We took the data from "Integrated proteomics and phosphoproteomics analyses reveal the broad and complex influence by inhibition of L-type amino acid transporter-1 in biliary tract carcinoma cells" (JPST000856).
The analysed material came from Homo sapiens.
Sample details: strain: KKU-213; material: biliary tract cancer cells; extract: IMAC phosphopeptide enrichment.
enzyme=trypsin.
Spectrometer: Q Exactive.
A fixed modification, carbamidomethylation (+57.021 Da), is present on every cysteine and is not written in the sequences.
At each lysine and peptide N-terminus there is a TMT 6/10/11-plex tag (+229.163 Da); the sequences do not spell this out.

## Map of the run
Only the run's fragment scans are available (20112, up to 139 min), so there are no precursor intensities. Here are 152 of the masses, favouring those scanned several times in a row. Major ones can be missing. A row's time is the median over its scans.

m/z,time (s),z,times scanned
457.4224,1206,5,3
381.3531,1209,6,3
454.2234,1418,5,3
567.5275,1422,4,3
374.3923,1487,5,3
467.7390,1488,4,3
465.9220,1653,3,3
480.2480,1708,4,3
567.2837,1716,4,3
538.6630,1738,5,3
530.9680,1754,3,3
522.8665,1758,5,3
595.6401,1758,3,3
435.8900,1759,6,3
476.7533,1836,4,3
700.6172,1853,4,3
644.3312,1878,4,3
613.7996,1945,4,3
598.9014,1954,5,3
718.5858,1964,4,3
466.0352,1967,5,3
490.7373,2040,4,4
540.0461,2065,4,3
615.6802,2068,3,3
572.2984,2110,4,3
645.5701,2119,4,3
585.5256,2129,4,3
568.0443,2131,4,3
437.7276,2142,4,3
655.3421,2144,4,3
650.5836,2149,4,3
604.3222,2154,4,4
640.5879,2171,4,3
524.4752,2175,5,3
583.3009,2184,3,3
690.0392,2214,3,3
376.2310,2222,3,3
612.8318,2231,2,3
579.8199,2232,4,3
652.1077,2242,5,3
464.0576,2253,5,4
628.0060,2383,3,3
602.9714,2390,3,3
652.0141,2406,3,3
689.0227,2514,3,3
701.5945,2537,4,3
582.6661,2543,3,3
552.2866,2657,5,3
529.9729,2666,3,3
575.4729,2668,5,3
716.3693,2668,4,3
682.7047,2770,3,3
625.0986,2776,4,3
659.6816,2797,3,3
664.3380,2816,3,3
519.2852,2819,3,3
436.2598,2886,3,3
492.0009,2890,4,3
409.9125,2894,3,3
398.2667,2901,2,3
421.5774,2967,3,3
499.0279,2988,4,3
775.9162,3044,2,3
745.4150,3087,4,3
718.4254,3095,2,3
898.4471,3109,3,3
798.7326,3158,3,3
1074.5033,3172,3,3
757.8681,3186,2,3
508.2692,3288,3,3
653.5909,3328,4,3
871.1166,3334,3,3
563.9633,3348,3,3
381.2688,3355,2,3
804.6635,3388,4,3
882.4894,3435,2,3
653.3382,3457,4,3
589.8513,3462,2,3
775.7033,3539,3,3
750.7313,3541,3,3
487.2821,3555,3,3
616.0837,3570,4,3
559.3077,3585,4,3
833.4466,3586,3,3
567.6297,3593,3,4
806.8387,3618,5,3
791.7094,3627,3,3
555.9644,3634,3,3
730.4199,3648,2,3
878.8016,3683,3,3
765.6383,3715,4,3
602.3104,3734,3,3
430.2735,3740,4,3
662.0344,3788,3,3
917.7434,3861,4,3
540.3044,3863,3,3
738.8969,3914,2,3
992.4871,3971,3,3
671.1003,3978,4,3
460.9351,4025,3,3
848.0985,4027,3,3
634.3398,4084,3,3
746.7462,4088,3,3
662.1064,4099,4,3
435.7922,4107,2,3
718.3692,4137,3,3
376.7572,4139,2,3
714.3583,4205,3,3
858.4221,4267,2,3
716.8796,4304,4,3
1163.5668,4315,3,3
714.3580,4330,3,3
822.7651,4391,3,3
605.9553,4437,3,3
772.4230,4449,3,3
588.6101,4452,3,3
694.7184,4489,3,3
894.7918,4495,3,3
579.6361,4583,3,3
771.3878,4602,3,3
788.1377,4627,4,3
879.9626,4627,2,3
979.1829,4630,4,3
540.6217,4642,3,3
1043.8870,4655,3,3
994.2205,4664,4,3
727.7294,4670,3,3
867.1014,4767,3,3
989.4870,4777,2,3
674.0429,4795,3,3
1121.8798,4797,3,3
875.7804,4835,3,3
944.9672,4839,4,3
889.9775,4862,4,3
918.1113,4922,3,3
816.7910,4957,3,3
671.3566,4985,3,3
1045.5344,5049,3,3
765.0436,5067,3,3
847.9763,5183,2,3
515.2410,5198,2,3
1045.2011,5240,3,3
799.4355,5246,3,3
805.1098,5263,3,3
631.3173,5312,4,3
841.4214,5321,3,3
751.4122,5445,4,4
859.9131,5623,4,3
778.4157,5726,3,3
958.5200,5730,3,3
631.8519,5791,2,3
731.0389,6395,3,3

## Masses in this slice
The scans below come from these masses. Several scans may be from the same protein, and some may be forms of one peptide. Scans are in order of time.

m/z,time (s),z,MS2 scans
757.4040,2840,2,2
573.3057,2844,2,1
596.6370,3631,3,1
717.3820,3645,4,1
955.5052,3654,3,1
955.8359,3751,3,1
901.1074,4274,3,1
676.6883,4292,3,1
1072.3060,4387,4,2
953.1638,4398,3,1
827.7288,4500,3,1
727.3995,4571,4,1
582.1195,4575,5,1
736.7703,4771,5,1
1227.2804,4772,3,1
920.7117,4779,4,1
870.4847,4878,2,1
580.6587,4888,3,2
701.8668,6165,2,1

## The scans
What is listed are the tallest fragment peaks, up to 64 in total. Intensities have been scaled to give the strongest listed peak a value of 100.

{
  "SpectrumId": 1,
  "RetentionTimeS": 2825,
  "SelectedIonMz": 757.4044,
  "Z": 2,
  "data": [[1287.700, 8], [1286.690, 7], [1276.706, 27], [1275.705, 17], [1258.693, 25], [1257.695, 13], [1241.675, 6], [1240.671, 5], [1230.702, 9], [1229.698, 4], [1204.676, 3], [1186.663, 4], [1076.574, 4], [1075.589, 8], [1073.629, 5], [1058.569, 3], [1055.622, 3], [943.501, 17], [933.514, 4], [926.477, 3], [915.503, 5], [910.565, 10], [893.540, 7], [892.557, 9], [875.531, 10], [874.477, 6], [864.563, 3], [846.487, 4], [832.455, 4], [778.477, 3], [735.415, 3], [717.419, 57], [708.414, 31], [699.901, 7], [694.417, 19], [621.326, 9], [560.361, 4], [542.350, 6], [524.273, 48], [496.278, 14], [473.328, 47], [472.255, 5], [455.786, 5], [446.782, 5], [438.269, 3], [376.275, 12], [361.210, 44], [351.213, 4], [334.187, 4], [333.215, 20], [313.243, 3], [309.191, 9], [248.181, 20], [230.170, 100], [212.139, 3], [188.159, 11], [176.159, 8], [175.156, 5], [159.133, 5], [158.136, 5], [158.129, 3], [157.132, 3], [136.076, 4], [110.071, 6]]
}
Peaks accounted for:
m/z 230.170: intact tag
m/z 524.273: b_2
m/z 473.328: y_2
m/z 361.210: b_1
m/z 708.414: precursor-H3PO4^2
m/z 333.215: a_1
m/z 943.501: b_6-H3PO4
m/z 496.278: a_2
m/z 376.275: y_1
m/z 621.326: b_3
m/z 892.557: y_6-H3PO4
m/z 874.477: b_5
m/z 542.350: y_3-H3PO4
m/z 446.782: y_6-H3PO4^2
m/z 472.255: b_6-H3PO4^2
m/z 351.213: int. PPR
m/z 846.487: a_5
m/z 136.076: imm. Y
m/z 1055.622: y_7-H3PO4
Potential peptides:
- MYPPRS[+79.9663]PK, probability 99%

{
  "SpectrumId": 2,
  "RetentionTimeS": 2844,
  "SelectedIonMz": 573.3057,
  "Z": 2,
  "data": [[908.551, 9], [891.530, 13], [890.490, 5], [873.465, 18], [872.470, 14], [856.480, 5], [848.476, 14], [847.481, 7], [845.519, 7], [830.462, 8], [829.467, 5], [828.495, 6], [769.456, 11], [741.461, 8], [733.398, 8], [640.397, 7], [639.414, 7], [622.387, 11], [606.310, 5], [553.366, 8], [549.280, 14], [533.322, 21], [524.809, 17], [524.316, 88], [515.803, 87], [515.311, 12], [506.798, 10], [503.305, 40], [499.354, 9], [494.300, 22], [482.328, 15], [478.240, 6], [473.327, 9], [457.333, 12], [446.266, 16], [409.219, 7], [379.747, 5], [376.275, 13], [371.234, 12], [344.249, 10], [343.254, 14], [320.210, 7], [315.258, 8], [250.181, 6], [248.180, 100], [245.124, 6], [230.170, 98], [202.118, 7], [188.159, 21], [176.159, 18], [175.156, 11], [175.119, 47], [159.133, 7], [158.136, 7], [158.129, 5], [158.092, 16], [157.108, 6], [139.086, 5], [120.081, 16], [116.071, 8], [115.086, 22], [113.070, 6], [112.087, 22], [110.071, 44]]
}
Peaks accounted for:
m/z 230.170: intact tag
m/z 524.316: precursor-H3PO4^2
m/z 175.119: y_1
m/z 112.087: imm. R-NH3
m/z 158.092: y_1-NH3
m/z 120.081: imm. F
m/z 482.328: b_2-NH3
m/z 549.280: y_5-H3PO4
m/z 343.254: b_1
m/z 499.354: b_2
m/z 315.258: a_1
m/z 553.366: b_3-NH3
m/z 320.210: b_4-H3PO4^2
m/z 409.219: y_3
m/z 639.414: b_4-H3PO4
m/z 245.124: y_2-NH3
m/z 157.108: y_1-H2O
m/z 478.240: y_4-H3PO4
Potential peptides:
- LRAS[+79.9663]FSR, probability 98%

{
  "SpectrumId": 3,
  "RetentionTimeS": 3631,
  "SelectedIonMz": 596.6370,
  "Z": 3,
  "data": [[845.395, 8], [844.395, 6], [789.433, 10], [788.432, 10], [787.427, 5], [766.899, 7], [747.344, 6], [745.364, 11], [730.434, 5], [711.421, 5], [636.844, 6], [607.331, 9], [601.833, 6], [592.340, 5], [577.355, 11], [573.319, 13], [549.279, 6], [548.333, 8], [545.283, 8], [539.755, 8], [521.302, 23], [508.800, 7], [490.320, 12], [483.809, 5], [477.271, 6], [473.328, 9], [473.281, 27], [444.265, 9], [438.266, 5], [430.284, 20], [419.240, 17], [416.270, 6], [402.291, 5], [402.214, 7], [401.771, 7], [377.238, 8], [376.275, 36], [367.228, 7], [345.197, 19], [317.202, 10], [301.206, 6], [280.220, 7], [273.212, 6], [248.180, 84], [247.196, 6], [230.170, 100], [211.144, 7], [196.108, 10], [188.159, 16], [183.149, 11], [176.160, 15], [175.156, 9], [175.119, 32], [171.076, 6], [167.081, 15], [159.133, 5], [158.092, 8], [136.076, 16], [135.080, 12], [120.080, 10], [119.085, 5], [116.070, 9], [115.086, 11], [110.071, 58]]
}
Peaks accounted for:
m/z 230.170: intact tag
m/z 175.119: y_1
m/z 473.281: b_4^2
m/z 419.240: y_3
m/z 573.319: b_6^2
m/z 745.364: y_7-H3PO4
m/z 120.080: imm. F
m/z 545.283: y_5-H3PO4
m/z 158.092: y_1-NH3
m/z 402.214: y_3-NH3
m/z 508.800: b_5^2
m/z 601.833: b_7^2
Potential peptides:
- KGWDAEGS[+79.9663]PFR, probability 65%

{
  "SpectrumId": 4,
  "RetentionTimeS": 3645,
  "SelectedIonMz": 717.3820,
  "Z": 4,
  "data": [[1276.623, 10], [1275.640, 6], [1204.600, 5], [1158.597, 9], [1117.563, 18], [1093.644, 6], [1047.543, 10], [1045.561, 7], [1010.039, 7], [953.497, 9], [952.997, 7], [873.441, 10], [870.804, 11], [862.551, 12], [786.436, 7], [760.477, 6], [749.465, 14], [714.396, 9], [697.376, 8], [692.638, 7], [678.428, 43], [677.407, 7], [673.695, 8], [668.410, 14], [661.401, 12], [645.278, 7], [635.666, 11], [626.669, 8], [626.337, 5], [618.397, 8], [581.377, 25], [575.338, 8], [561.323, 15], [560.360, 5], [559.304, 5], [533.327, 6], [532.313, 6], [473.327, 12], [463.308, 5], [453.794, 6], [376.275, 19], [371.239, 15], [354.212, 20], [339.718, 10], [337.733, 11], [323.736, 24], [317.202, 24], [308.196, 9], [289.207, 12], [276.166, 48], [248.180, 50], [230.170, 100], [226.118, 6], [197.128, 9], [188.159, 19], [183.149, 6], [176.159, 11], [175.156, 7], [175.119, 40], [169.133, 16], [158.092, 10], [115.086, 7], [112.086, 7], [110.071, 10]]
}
Peaks accounted for:
m/z 230.170: intact tag
m/z 678.428: y_6
m/z 175.119: y_1
m/z 581.377: y_5
m/z 317.202: b_1
m/z 354.212: y_3-NH3
m/z 371.239: y_3
m/z 749.465: y_7
m/z 661.401: y_6-NH3
m/z 289.207: a_1
m/z 862.551: y_8
m/z 337.733: b_2^2
m/z 158.092: y_1-NH3
m/z 339.718: y_6^2
m/z 308.196: int. PPL
m/z 953.497: b_13-H3PO4^2 isotope
m/z 952.997: b_13-H3PO4^2
m/z 112.086: imm. R-NH3
m/z 532.313: b_5^2
Potential peptides:
- SKPYEGSQRNS[+79.9663]TELAPPLPVR with an M+2 precursor, probability 25%
- SKPYEGS[+79.9663]QRNSTELAPPLPVR with an M+2 precursor, probability 25%
- SKPYEGSQRNST[+79.9663]ELAPPLPVR with an M+2 precursor, probability 20%
- SKPYEGSQRN[+0.9840]S[+79.9663]TELAPPLPVR with an M+1 precursor, probability 10%

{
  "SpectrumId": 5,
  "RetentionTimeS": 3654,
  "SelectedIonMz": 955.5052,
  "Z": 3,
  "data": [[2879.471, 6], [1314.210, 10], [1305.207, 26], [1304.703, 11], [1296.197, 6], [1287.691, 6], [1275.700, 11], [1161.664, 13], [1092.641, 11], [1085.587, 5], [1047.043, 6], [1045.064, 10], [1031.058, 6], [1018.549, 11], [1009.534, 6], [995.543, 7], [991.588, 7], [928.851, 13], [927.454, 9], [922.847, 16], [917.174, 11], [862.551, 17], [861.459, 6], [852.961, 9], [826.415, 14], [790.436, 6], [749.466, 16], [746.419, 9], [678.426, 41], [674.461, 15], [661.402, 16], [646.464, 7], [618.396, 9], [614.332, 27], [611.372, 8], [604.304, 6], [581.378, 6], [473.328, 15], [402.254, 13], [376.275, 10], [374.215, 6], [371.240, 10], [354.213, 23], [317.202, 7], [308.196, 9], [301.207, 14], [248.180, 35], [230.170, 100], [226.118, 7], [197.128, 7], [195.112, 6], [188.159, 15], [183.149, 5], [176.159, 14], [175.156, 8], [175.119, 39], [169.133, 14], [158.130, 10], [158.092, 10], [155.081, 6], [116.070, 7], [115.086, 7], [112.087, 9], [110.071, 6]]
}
Peaks accounted for:
m/z 230.170: intact tag
m/z 678.426: y_6
m/z 175.119: y_1
m/z 354.213: y_3-NH3
m/z 862.551: y_8
m/z 922.847: precursor-H3PO4^3
m/z 749.466: y_7
m/z 661.402: y_6-NH3
m/z 674.461: b_2
m/z 1161.664: y_11-H3PO4
m/z 1275.700: y_12-H3PO4
m/z 1092.641: y_10
m/z 371.240: y_3
m/z 1045.064: b_15-H3PO4^2
m/z 158.092: y_1-NH3
m/z 308.196: int. PPL
m/z 112.087: imm. R-NH3
m/z 746.419: b_9^2
m/z 646.464: a_2
m/z 317.202: b_1
m/z 991.588: y_9
m/z 1009.534: b_14-H3PO4^2
m/z 581.378: y_5
m/z 1047.043: y_19-H3PO4^2
Potential peptides:
- SKPYEGSQRNS[+79.9663]TELAPPLPVR, probability 90%
- SKPYEGSQRNST[+79.9663]ELAPPLPVR, probability 5%

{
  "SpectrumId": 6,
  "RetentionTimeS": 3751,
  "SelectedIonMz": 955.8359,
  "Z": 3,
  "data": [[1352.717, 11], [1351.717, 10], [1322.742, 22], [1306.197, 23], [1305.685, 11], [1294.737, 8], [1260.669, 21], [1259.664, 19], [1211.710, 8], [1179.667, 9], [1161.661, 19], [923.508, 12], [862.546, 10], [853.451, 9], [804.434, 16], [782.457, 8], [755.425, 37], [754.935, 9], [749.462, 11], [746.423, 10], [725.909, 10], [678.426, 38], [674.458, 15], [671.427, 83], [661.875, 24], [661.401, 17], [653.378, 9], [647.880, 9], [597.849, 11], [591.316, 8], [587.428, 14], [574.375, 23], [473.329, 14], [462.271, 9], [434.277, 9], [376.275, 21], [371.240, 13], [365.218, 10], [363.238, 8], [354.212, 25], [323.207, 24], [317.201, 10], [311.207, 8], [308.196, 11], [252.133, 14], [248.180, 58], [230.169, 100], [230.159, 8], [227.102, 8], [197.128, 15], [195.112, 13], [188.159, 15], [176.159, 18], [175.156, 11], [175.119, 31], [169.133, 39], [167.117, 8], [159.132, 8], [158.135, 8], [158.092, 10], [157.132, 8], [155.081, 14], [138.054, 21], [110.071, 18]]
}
Peaks accounted for:
m/z 230.169: intact tag
m/z 678.426: y_6
m/z 175.119: y_1
m/z 354.212: y_3-NH3
m/z 1161.661: y_11-H2O
m/z 661.401: y_6-NH3
m/z 674.458: b_2
m/z 371.240: y_3
m/z 749.462: y_7
m/z 862.546: y_8
m/z 725.909: y_13^2
m/z 158.092: y_1-NH3
m/z 317.201: b_1
m/z 1179.667: y_11
Potential peptides:
- SKPYEGS[+79.9663]QRN[+0.9840]STELAPPLPVR, probability 25%
- SKPYEGS[+79.9663]QRNSTELAPPLPVR with an M+1 precursor, probability 20%
- SKPYEGSQRNST[+79.9663]ELAPPLPVR with an M+1 precursor, probability 15%
- SKPY[+79.9663]EGSQRNSTELAPPLPVR with an M+1 precursor, probability 15%

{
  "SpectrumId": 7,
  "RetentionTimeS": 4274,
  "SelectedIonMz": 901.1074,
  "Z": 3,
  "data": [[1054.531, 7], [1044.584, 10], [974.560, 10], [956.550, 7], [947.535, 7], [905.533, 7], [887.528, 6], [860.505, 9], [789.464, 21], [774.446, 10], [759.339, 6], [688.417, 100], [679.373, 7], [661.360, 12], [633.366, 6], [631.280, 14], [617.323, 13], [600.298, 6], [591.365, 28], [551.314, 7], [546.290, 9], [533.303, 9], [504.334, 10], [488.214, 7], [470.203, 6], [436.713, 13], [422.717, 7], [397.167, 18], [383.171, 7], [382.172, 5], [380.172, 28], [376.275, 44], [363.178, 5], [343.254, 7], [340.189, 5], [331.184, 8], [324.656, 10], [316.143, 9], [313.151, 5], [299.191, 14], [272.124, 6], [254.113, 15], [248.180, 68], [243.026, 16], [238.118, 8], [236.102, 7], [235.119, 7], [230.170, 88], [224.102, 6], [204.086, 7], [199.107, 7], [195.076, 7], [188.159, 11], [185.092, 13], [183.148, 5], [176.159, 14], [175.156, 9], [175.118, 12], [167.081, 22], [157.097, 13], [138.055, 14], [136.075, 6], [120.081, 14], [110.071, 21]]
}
Peaks accounted for:
m/z 688.417: y_4
m/z 230.170: intact tag
m/z 376.275: y_1
m/z 380.172: b_4^2
m/z 591.365: y_3
m/z 167.081: int. SP-H2O
m/z 789.464: y_5
m/z 110.071: imm. H
m/z 397.167: b_1
m/z 254.113: int. SPS-H2O
m/z 120.081: imm. F
m/z 631.280: b_3
m/z 157.097: int. SP-CO
m/z 185.092: int. SP
m/z 436.713: b_5^2
m/z 661.360: b_4-H3PO4
m/z 1044.584: y_8
m/z 504.334: y_2
m/z 974.560: b_7-H3PO4
m/z 774.446: b_5-H3PO4
m/z 316.143: b_3^2
m/z 533.303: b_3-H3PO4
m/z 860.505: y_6
m/z 331.184: b_4-H3PO4^2
m/z 235.119: int. PH
m/z 1054.531: b_7-H2O
m/z 199.107: int. TP
m/z 947.535: y_7
m/z 887.528: b_6-H3PO4
m/z 759.339: b_4
m/z 272.124: int. SPS
m/z 313.151: int. PSQ
m/z 363.178: int. PHQ
Potential peptides:
- S[+79.9663]PHQLLSPSSFS[+79.9663]PSATPSQK, probability 45%
- S[+79.9663]PHQLLS[+79.9663]PSSFSPSATPSQK, probability 20%
- S[+79.9663]PHQLLSPS[+79.9663]SFSPSATPSQK, probability 15%
- S[+79.9663]PHQLLSPSS[+79.9663]FSPSATPSQK, probability 15%

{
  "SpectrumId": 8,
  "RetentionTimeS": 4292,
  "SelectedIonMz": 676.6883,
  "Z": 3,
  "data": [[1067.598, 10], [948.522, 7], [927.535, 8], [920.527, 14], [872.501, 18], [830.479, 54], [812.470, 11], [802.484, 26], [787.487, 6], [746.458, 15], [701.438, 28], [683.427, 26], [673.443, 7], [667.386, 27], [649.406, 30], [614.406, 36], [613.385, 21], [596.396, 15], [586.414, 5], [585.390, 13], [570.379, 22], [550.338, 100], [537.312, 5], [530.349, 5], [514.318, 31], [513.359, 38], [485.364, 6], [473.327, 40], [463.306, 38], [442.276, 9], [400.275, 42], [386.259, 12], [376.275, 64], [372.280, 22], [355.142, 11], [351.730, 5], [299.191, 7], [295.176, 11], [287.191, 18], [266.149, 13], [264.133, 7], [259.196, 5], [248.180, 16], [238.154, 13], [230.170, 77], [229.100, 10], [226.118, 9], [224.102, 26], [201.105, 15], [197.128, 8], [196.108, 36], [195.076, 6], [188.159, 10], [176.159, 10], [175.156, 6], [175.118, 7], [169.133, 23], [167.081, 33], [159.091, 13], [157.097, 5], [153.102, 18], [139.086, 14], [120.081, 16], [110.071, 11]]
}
Peaks accounted for:
m/z 550.338: y_3
m/z 230.170: intact tag
m/z 376.275: y_1
m/z 830.479: b_6
m/z 400.275: b_2
m/z 513.359: b_3
m/z 463.306: y_2
m/z 614.406: b_4
m/z 649.406: y_4
m/z 701.438: b_5
m/z 802.484: a_6
m/z 683.427: b_5-H2O
m/z 169.133: int. PV-CO
m/z 372.280: a_2
m/z 872.501: y_7-H3PO4
m/z 287.191: b_1
m/z 746.458: y_5
m/z 201.105: int. PM-CO
m/z 596.396: b_4-H2O
m/z 812.470: b_6-H2O
m/z 229.100: int. PM
m/z 197.128: int. PV
m/z 927.535: b_7
m/z 673.443: a_5
m/z 485.364: a_3
m/z 586.414: a_4
m/z 259.196: a_1
Potential peptides:
- GLLTSEPMGS[+79.9663]PVSSK, probability 99%

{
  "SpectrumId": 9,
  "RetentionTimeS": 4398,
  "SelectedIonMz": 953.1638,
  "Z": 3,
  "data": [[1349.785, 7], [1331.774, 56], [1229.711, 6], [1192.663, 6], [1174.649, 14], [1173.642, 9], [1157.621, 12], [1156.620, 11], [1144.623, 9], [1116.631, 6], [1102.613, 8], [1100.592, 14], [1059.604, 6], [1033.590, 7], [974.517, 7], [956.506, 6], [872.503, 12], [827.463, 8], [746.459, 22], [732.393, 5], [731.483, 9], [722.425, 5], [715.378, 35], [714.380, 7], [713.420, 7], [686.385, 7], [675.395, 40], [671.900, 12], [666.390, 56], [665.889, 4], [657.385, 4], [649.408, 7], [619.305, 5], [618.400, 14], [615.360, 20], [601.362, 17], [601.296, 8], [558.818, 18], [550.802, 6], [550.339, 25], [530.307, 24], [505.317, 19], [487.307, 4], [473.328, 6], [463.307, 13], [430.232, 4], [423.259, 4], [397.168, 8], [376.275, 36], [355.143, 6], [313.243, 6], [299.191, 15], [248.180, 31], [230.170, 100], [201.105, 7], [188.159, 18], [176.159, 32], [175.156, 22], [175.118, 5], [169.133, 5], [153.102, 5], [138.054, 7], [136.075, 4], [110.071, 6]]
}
Against scan 8, the neutral mass is about 829.43 Da heavier. Shared peaks include scan 8's y_1, y_2, y_3, y_4 and y_5. Shifted by that mass: scan 8's b_1 to 1116.631 (b_6 here), b_2 to 1229.711 (b_7 here).
Peaks accounted for:
m/z 230.170: intact tag
m/z 376.275: y_1
m/z 550.339: y_3
m/z 530.307: b_5^2
m/z 746.459: y_5
m/z 615.360: b_7^2
m/z 558.818: b_6^2
m/z 1100.592: y_9-H3PO4
m/z 463.307: y_2
m/z 872.503: y_7-H3PO4
m/z 671.900: b_8^2
m/z 649.408: y_4
m/z 713.420: b_9-H2O^2
m/z 1059.604: b_5
m/z 1116.631: b_6
m/z 550.802: y_9-H3PO4^2
m/z 1229.711: b_7
m/z 722.425: b_9^2
m/z 423.259: b_3^2
Potential peptides:
- EKEVDGLLTSEPMGS[+79.9663]PVSSK, probability 99%

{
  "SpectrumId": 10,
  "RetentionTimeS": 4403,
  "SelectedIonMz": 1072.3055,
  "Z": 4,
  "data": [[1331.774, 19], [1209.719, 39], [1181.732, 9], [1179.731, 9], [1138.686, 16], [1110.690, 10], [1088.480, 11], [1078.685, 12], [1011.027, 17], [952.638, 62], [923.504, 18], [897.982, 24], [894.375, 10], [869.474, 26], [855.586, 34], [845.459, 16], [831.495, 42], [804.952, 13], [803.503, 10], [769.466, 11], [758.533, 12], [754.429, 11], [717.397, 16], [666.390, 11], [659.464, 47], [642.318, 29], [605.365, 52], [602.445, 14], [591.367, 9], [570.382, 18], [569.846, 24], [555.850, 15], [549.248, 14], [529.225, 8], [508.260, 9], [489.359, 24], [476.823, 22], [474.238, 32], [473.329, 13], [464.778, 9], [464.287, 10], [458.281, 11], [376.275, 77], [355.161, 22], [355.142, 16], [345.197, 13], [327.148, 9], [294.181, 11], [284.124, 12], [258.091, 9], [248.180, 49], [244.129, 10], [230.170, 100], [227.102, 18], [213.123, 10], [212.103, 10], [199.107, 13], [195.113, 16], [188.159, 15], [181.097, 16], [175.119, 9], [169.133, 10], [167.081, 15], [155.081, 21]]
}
Peaks accounted for:
m/z 230.170: intact tag
m/z 376.275: y_1
m/z 952.638: y_7
m/z 605.365: b_7^2
m/z 659.464: y_4
m/z 831.495: b_3
m/z 1209.719: b_7
m/z 855.586: y_6
m/z 474.238: b_2
m/z 869.474: b_13^2
m/z 489.359: y_2
m/z 569.846: b_6^2
m/z 897.982: b_14^2
m/z 355.161: int. PEQ
m/z 476.823: y_7^2
m/z 155.081: int. GP
m/z 923.504: y_16-H3PO4^2
m/z 227.102: int. PE
m/z 1011.027: b_16^2
m/z 195.113: int. PP
m/z 355.142: int. PPC
m/z 1138.686: b_6
m/z 549.248: int. PPPPC
m/z 602.445: y_3
m/z 199.107: int. PE-CO
m/z 804.952: b_12^2
m/z 284.124: int. EGP
m/z 1078.685: y_9-H3PO4
m/z 758.533: y_5
m/z 754.429: b_11^2
m/z 294.181: int. PPV
m/z 803.503: a_3
m/z 464.287: int. PPVGL
m/z 1110.690: a_6
m/z 1181.732: a_7
m/z 258.091: int. PC
m/z 1179.731: y_10-H3PO4
m/z 464.778: b_4^2
m/z 529.225: int. PSGGTE
Potential peptides:
- EDKPPLAPSGGTEGPEQPPPPCPSQTGS[+79.9663]PPVGLIK, probability 95%

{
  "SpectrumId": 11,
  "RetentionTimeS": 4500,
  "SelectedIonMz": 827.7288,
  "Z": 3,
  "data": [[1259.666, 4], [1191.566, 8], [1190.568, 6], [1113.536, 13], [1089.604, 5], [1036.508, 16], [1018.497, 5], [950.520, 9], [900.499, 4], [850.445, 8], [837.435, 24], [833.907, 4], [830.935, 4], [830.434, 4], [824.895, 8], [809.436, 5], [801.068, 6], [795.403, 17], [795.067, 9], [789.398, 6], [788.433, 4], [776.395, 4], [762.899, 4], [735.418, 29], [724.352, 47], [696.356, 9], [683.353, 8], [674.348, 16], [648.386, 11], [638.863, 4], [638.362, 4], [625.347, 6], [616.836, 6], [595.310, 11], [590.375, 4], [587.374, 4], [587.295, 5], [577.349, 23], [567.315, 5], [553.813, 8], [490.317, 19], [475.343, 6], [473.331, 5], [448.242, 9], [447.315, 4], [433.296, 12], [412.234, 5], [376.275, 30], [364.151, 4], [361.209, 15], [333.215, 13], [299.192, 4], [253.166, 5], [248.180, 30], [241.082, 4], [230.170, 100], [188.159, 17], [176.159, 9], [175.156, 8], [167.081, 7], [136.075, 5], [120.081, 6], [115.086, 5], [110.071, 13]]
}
Peaks accounted for:
m/z 230.170: intact tag
m/z 724.352: b_4
m/z 376.275: y_1
m/z 735.418: y_6
m/z 837.435: b_5
m/z 577.349: y_4
m/z 490.317: y_3
m/z 795.403: precursor-H3PO4^3 isotope
m/z 1036.508: y_9
m/z 674.348: b_10-H3PO4^2
m/z 361.209: b_1
m/z 333.215: a_1
m/z 433.296: y_2
m/z 648.386: y_5
m/z 595.310: b_3
m/z 950.520: b_6
m/z 448.242: b_2
m/z 696.356: a_4
m/z 795.067: precursor-H3PO4^3
m/z 850.445: y_7
m/z 553.813: b_7^2
m/z 824.895: b_13-H3PO4^2
m/z 616.836: b_9-H3PO4^2
m/z 120.081: imm. F
m/z 567.315: a_3
m/z 809.436: a_5
m/z 1018.497: y_9-H2O
m/z 830.935: y_15-H3PO4^2 isotope
m/z 830.434: y_15-H3PO4^2
m/z 364.151: int. SFE
Potential peptides:
- MSFEILRGS[+79.9663]DGEDSASGGK, probability 99%

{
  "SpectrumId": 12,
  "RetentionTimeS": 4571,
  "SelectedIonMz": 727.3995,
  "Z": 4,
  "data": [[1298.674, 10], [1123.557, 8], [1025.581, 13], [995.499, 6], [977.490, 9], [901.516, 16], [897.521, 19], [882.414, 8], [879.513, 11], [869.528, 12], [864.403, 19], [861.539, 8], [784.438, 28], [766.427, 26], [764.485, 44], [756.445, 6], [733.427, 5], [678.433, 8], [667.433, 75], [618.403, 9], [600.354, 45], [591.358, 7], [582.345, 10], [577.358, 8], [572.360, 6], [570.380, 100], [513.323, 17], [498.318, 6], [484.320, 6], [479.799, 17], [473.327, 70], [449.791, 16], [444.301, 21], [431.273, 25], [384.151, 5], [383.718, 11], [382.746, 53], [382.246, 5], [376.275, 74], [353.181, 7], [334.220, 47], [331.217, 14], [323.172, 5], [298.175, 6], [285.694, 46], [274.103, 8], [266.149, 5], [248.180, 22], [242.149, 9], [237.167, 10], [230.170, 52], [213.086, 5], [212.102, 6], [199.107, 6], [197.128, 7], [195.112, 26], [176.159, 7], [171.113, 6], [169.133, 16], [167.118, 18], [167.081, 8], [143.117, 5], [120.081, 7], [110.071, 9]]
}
Peaks accounted for:
m/z 570.380: y_3
m/z 667.433: y_4
m/z 376.275: y_1
m/z 473.327: y_2
m/z 382.746: y_5^2
m/z 230.170: intact tag
m/z 334.220: y_4^2
m/z 285.694: y_3^2
m/z 600.354: b_4-H3PO4
m/z 764.485: y_5
m/z 784.438: b_6-H3PO4
m/z 195.112: int. PP
m/z 431.273: y_6^2
m/z 444.301: b_2
m/z 864.403: b_6-H2O
m/z 897.521: b_7-H3PO4
m/z 167.118: int. PP-CO
m/z 513.323: b_3-H3PO4
m/z 479.799: y_7^2
m/z 169.133: int. PV-CO
m/z 331.217: b_1
m/z 1025.581: b_8-H3PO4
m/z 237.167: y_2^2
m/z 1298.674: b_11-H3PO4
m/z 242.149: int. LQ
m/z 977.490: b_7-H2O
m/z 274.103: int. TDG
m/z 861.539: y_6
m/z 882.414: b_6
m/z 1123.557: b_8
m/z 197.128: int. PV
m/z 298.175: int. PSL
m/z 171.113: int. GI
m/z 199.107: int. TP
m/z 995.499: b_7
m/z 143.117: int. GI-CO
Potential peptides:
- TLS[+79.9663]SPSLQTDGIAATPVPPPPPPK, probability 50%
- TLSS[+79.9663]PSLQTDGIAATPVPPPPPPK, probability 45%

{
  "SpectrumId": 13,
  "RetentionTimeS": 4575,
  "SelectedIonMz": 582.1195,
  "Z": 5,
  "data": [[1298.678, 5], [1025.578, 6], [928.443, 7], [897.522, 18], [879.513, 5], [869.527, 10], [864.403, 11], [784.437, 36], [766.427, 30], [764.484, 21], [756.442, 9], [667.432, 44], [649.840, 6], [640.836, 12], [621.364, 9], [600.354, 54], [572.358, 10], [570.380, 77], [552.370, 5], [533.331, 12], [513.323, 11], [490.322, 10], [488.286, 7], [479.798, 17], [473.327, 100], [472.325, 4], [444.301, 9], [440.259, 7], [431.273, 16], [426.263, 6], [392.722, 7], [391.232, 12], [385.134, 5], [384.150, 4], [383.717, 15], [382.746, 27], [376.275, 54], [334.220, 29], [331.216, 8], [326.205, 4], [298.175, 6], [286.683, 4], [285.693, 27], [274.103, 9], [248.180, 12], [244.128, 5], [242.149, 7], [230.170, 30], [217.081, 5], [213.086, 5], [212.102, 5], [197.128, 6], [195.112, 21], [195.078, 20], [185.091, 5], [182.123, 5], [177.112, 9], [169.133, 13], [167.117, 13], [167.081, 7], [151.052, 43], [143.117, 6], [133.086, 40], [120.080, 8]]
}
Peaks accounted for:
m/z 473.327: y_2
m/z 570.380: y_3
m/z 600.354: b_4-H3PO4
m/z 376.275: y_1
m/z 667.432: y_4
m/z 784.437: b_6-H3PO4
m/z 230.170: intact tag
m/z 334.220: y_4^2
m/z 382.746: y_5^2
m/z 285.693: y_3^2
m/z 195.112: int. PP
m/z 764.484: y_5
m/z 897.522: b_7-H3PO4
m/z 479.798: y_7^2
m/z 431.273: y_6^2
m/z 169.133: int. PV-CO
m/z 167.117: int. PP-CO
m/z 391.232: int. PVPP
m/z 864.403: b_6-H2O
m/z 513.323: b_3-H2O
m/z 444.301: b_2
m/z 274.103: int. TDG
m/z 331.216: b_1
m/z 242.149: int. LQ
m/z 167.081: int. PS-H2O
m/z 488.286: int. PVPPP
m/z 197.128: int. PV
m/z 298.175: int. PSL
m/z 1025.578: b_8-H3PO4
m/z 217.081: int. TD
m/z 1298.678: b_11-H3PO4
m/z 244.128: int. AAT
m/z 552.370: y_3-H2O
m/z 185.091: int. PS
Potential peptides:
- TLSS[+79.9663]PSLQTDGIAATPVPPPPPPK, probability 55%
- TLS[+79.9663]SPSLQTDGIAATPVPPPPPPK, probability 45%

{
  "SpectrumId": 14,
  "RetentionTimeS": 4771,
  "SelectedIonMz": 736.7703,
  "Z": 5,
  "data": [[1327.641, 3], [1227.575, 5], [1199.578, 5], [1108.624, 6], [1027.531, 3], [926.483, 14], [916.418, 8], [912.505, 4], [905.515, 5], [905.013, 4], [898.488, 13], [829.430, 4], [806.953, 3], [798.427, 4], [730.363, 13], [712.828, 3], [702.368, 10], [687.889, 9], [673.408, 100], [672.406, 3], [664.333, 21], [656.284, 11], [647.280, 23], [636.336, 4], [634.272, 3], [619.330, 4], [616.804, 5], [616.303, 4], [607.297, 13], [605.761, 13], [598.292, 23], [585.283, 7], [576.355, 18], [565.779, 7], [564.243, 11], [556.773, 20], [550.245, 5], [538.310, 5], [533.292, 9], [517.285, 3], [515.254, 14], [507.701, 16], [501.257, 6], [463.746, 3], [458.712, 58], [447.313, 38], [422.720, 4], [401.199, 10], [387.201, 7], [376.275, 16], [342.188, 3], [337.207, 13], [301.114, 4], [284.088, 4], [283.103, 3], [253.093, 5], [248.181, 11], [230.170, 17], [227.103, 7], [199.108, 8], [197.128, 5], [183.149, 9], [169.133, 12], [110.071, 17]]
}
Peaks accounted for:
m/z 673.408: y_4
m/z 458.712: b_6-H3PO4^2
m/z 447.313: y_2
m/z 664.333: b_4-H3PO4
m/z 576.355: y_3
m/z 110.071: imm. H
m/z 230.170: intact tag
m/z 507.701: b_6^2
m/z 376.275: y_1
m/z 515.254: b_7-H3PO4^2
m/z 605.761: b_8-H2O^2
m/z 337.207: y_4^2
m/z 169.133: int. PV-CO
m/z 656.284: b_9-H2O^2
m/z 564.243: b_7^2
m/z 401.199: b_5-H3PO4^2
m/z 533.292: b_3-H3PO4
m/z 199.108: int. EP-CO
m/z 916.418: b_6-H3PO4
m/z 565.779: b_8-H3PO4^2
m/z 227.103: int. EP
m/z 905.515: y_14^2 isotope
m/z 616.804: b_9-H3PO4^2 isotope
m/z 253.093: int. HD
m/z 197.128: int. PV
m/z 538.310: y_12^3
m/z 616.303: b_9-H3PO4^2
m/z 301.114: int. QGD
m/z 905.013: y_14^2
m/z 806.953: y_12^2
m/z 342.188: int. GQR
m/z 712.828: b_10-H2O^2
Potential peptides:
- SFS[+79.9663]MHDLTTIQGDEPVGQRPYQPLPEAK, probability 45%
- S[+79.9663]FSMHDLTTIQGDEPVGQRPYQPLPEAK, probability 45%

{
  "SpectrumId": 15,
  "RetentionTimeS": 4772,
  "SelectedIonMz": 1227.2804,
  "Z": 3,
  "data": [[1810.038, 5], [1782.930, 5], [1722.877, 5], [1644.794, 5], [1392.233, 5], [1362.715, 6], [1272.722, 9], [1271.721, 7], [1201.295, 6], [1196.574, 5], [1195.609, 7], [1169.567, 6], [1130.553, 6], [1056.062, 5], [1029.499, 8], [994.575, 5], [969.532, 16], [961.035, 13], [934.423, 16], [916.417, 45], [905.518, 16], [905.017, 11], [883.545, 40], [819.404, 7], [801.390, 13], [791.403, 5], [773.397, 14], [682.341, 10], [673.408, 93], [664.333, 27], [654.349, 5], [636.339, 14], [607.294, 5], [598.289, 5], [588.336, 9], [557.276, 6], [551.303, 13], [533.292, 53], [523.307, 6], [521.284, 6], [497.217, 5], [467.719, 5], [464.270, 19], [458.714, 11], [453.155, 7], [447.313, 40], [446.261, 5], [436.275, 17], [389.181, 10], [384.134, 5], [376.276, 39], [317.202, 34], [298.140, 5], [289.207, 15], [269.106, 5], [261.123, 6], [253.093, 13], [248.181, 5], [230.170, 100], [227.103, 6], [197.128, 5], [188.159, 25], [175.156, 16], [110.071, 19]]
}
Peaks accounted for:
m/z 230.170: intact tag
m/z 673.408: y_4
m/z 533.292: b_3-H2O
m/z 916.417: b_6-H2O
m/z 883.545: y_6
m/z 447.313: y_2
m/z 376.276: y_1
m/z 317.202: b_1
m/z 664.333: b_4-H2O
m/z 110.071: imm. H
m/z 464.270: b_2
m/z 436.275: a_2
m/z 905.518: y_14^2 isotope
m/z 969.532: y_15^2
m/z 934.423: b_6
m/z 289.207: a_1
m/z 253.093: int. HD
m/z 801.390: b_5-H2O
m/z 551.303: b_3
m/z 458.714: b_6-H2O^2
m/z 905.017: y_14^2
m/z 682.341: b_4
m/z 389.181: int. PYQ
m/z 1272.722: y_9 isotope
m/z 1029.499: b_7-H2O
m/z 819.404: b_5
m/z 1271.721: y_9
m/z 261.123: int. PY
m/z 1130.553: b_8-H3PO4
m/z 523.307: a_3
m/z 227.103: int. EP
m/z 1644.794: b_13-H3PO4
m/z 791.403: a_5
m/z 197.128: int. PV
m/z 654.349: a_4
m/z 269.106: int. MH
m/z 446.261: b_2-H2O
m/z 994.575: y_7-NH3
m/z 467.719: b_6^2
m/z 384.134: int. MHD
m/z 298.140: int. PEA
m/z 497.217: int. MHDL
Potential peptides:
- SFSMHDLT[+79.9663]TIQGDEPVGQRPYQPLPEAK, probability 70%
- SFSMHDLTT[+79.9663]IQGDEPVGQRPYQPLPEAK, probability 30%

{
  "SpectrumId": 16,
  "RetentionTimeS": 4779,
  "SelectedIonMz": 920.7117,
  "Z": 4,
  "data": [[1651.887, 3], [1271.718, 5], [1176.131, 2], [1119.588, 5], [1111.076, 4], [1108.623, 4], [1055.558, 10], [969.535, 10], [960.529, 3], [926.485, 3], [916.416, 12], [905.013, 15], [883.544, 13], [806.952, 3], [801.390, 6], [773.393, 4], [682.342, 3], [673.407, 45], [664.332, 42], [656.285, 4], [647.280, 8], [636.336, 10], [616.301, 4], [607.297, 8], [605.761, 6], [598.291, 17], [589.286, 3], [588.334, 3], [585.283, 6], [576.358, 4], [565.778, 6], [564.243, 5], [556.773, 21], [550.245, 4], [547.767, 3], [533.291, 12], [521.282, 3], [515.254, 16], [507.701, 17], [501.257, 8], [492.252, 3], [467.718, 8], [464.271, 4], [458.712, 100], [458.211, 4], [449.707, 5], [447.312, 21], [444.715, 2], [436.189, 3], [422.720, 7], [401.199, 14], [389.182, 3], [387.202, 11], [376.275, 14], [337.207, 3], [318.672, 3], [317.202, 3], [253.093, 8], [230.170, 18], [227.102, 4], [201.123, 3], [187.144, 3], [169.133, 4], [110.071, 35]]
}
Peaks accounted for:
m/z 458.712: b_6-H3PO4^2
m/z 673.407: y_4
m/z 664.332: b_4-H3PO4
m/z 110.071: imm. H
m/z 447.312: y_2
m/z 230.170: intact tag
m/z 507.701: b_6^2
m/z 515.254: b_7-H3PO4^2
m/z 905.013: y_14^2
m/z 401.199: b_5-H3PO4^2
m/z 376.275: y_1
m/z 883.544: y_6
m/z 533.291: b_3-H3PO4
m/z 916.416: b_6-H3PO4
m/z 969.535: y_15^2
m/z 1055.558: y_17^2
m/z 253.093: int. HD
m/z 605.761: b_8-H2O^2
m/z 565.778: b_8-H3PO4^2
m/z 801.390: b_5-H3PO4
m/z 564.243: b_7^2
m/z 1271.718: y_9
m/z 1119.588: y_18^2
m/z 1111.076: y_18-NH3^2
m/z 464.271: b_2
m/z 576.358: y_3
m/z 616.301: b_9-H3PO4^2
m/z 227.102: int. EP
m/z 656.285: b_9-H2O^2
m/z 389.182: int. PYQ
m/z 317.202: b_1
m/z 806.952: y_12^2
m/z 960.529: y_15-H2O^2
m/z 337.207: y_4^2
m/z 1176.131: y_19^2
Potential peptides:
- SFS[+79.9663]MHDLTTIQGDEPVGQRPYQPLPEAK, probability 99%

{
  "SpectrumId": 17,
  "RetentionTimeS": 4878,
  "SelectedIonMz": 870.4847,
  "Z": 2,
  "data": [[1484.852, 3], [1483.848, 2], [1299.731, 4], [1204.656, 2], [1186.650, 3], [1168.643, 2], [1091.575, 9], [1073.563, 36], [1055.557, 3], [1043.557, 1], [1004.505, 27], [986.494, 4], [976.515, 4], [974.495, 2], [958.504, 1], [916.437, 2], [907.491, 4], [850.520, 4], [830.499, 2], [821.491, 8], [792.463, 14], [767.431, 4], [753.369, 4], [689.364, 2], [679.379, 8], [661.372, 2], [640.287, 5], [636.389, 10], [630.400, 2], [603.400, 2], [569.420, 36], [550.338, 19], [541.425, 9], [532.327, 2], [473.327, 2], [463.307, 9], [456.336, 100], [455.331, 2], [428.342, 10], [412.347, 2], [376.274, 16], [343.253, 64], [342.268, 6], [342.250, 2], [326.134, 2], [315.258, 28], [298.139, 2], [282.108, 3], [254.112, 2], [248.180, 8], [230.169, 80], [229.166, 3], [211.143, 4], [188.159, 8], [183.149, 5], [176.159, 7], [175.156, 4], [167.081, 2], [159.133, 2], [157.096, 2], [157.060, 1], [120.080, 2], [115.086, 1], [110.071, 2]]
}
Peaks accounted for:
m/z 456.336: b_2
m/z 230.169: intact tag
m/z 343.253: b_1
m/z 569.420: b_3
m/z 1073.563: y_8-H3PO4
m/z 315.258: a_1
m/z 550.338: y_3
m/z 376.274: y_1
m/z 792.463: y_5
m/z 428.342: a_2
m/z 541.425: a_3
m/z 463.307: y_2
m/z 821.491: precursor-H3PO4^2
m/z 679.379: y_4
m/z 183.149: int. IP-CO
m/z 976.515: y_7-H3PO4
m/z 1299.731: y_10-H3PO4
m/z 850.520: b_6-H3PO4
m/z 211.143: int. IP
m/z 907.491: y_6
m/z 1186.650: y_9-H3PO4
m/z 532.327: y_3-H2O
m/z 661.372: y_4-H2O
Potential peptides:
- ILIPS[+79.9663]DIESSK, probability 99%

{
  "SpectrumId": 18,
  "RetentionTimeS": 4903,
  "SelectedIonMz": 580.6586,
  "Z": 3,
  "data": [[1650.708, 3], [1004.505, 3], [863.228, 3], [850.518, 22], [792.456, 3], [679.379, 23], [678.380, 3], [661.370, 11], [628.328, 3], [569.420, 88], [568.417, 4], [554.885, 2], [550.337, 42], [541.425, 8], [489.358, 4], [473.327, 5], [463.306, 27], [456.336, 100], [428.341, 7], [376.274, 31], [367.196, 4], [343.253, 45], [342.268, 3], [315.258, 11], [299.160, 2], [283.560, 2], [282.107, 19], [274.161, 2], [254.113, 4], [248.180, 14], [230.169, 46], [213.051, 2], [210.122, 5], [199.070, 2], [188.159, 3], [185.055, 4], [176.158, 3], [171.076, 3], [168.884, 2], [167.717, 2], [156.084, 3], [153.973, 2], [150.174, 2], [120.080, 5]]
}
Same neutral mass as scan 17, at another charge and at about the same time. The peaks in common include that scan's b_1, b_2, b_3, y_1, y_2, y_3, y_4 and y_5.
Peaks accounted for:
m/z 456.336: b_2
m/z 569.420: b_3
m/z 230.169: intact tag
m/z 343.253: b_1
m/z 550.337: y_3
m/z 376.274: y_1
m/z 463.306: y_2
m/z 679.379: y_4
m/z 850.518: b_6-H3PO4
m/z 315.258: a_1
m/z 661.370: y_4-H2O
m/z 541.425: a_3
m/z 428.341: a_2
m/z 792.456: y_5
Potential peptides:
- ILIPS[+79.9663]DIESSK, probability 99%

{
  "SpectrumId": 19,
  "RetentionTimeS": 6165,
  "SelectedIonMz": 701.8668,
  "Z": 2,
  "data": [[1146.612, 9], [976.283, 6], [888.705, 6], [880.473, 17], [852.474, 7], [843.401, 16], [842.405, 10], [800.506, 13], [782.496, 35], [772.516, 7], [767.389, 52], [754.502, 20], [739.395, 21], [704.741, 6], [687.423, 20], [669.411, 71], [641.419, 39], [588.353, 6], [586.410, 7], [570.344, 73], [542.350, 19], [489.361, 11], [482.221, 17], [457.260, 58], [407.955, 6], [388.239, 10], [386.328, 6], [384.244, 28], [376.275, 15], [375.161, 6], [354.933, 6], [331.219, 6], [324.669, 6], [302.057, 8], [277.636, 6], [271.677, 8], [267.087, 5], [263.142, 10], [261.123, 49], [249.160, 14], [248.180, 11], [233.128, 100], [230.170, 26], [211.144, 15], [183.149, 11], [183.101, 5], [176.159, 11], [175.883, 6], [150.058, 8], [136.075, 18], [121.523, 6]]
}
Peaks accounted for:
m/z 570.344: b_4-H3PO4
m/z 669.411: b_5-H3PO4
m/z 457.260: b_3-H3PO4
m/z 767.389: b_5
m/z 782.496: b_6-H3PO4
m/z 230.170: intact tag
m/z 739.395: a_5
m/z 136.075: imm. Y
m/z 880.473: b_6
m/z 263.142: y_2
m/z 388.239: b_2
m/z 150.058: y_1
m/z 852.474: a_6
m/z 331.219: b_1
Potential peptides:
- TGS[+79.9663]IVLPYIM, probability 99%

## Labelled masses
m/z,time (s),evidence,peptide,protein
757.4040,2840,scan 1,MYPPRS[+79.9663]PK,ATXN2L
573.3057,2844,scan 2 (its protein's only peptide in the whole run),LRAS[+79.9663]FSR,PLEKHN1 (rests on one peptide)
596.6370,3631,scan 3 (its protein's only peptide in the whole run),KGWDAEGS[+79.9663]PFR (uncertain),"NUDCD3, if the peptide is right (rests on one peptide)"
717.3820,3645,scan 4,SKPYEGSQRNS[+79.9663]TELAPPLPVR with an M+2 precursor (modification uncertain),DOCK5
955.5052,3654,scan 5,SKPYEGSQRNS[+79.9663]TELAPPLPVR (site uncertain),DOCK5
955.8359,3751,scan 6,SKPYEGS[+79.9663]QRN[+0.9840]STELAPPLPVR (only a guess),"DOCK5, if the peptide is right"
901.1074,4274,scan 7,S[+79.9663]PHQLLSPSSFS[+79.9663]PSATPSQK (site uncertain),POLA2
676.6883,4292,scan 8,GLLTSEPMGS[+79.9663]PVSSK,ATXN2L
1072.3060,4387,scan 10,EDKPPLAPSGGTEGPEQPPPPCPSQTGS[+79.9663]PPVGLIK,ATXN2L
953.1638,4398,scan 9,EKEVDGLLTSEPMGS[+79.9663]PVSSK,ATXN2L
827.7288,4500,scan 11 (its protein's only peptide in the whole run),MSFEILRGS[+79.9663]DGEDSASGGK,ESPL1 (rests on one peptide)
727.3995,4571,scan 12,TLS[+79.9663]SPSLQTDGIAATPVPPPPPPK (site uncertain),DOCK5
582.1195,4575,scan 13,TLSS[+79.9663]PSLQTDGIAATPVPPPPPPK (site uncertain),DOCK5
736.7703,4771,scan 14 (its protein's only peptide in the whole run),SFS[+79.9663]MHDLTTIQGDEPVGQRPYQPLPEAK (site uncertain),REEP3 (rests on one peptide)
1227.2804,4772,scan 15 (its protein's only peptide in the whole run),SFSMHDLT[+79.9663]TIQGDEPVGQRPYQPLPEAK (site uncertain),REEP3 (rests on one peptide)
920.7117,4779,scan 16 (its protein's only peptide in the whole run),SFS[+79.9663]MHDLTTIQGDEPVGQRPYQPLPEAK,REEP3 (rests on one peptide)
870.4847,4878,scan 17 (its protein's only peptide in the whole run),ILIPS[+79.9663]DIESSK,NKTR (rests on one peptide)
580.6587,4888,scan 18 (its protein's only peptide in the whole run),ILIPS[+79.9663]DIESSK,NKTR (rests on one peptide)
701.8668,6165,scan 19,TGS[+79.9663]IVLPYIM,DOCK5

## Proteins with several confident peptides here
- Scans 1, 8, 9 and 10: 4 peptides of Ataxin-2-like protein (ATXN2L, Q8WWM7). These scans cover residues 444-451, 580-599 and 607-641 of its 1075 residues.
- Scans 4, 5, 12, 13 and 19: 3 peptides of Dedicator of cytokinesis protein 5 (DOCK5, Q9H7D0). These scans cover residues 1654-1663 and 1800-1844 of its 1870 residues. Scan 6 may belong here too.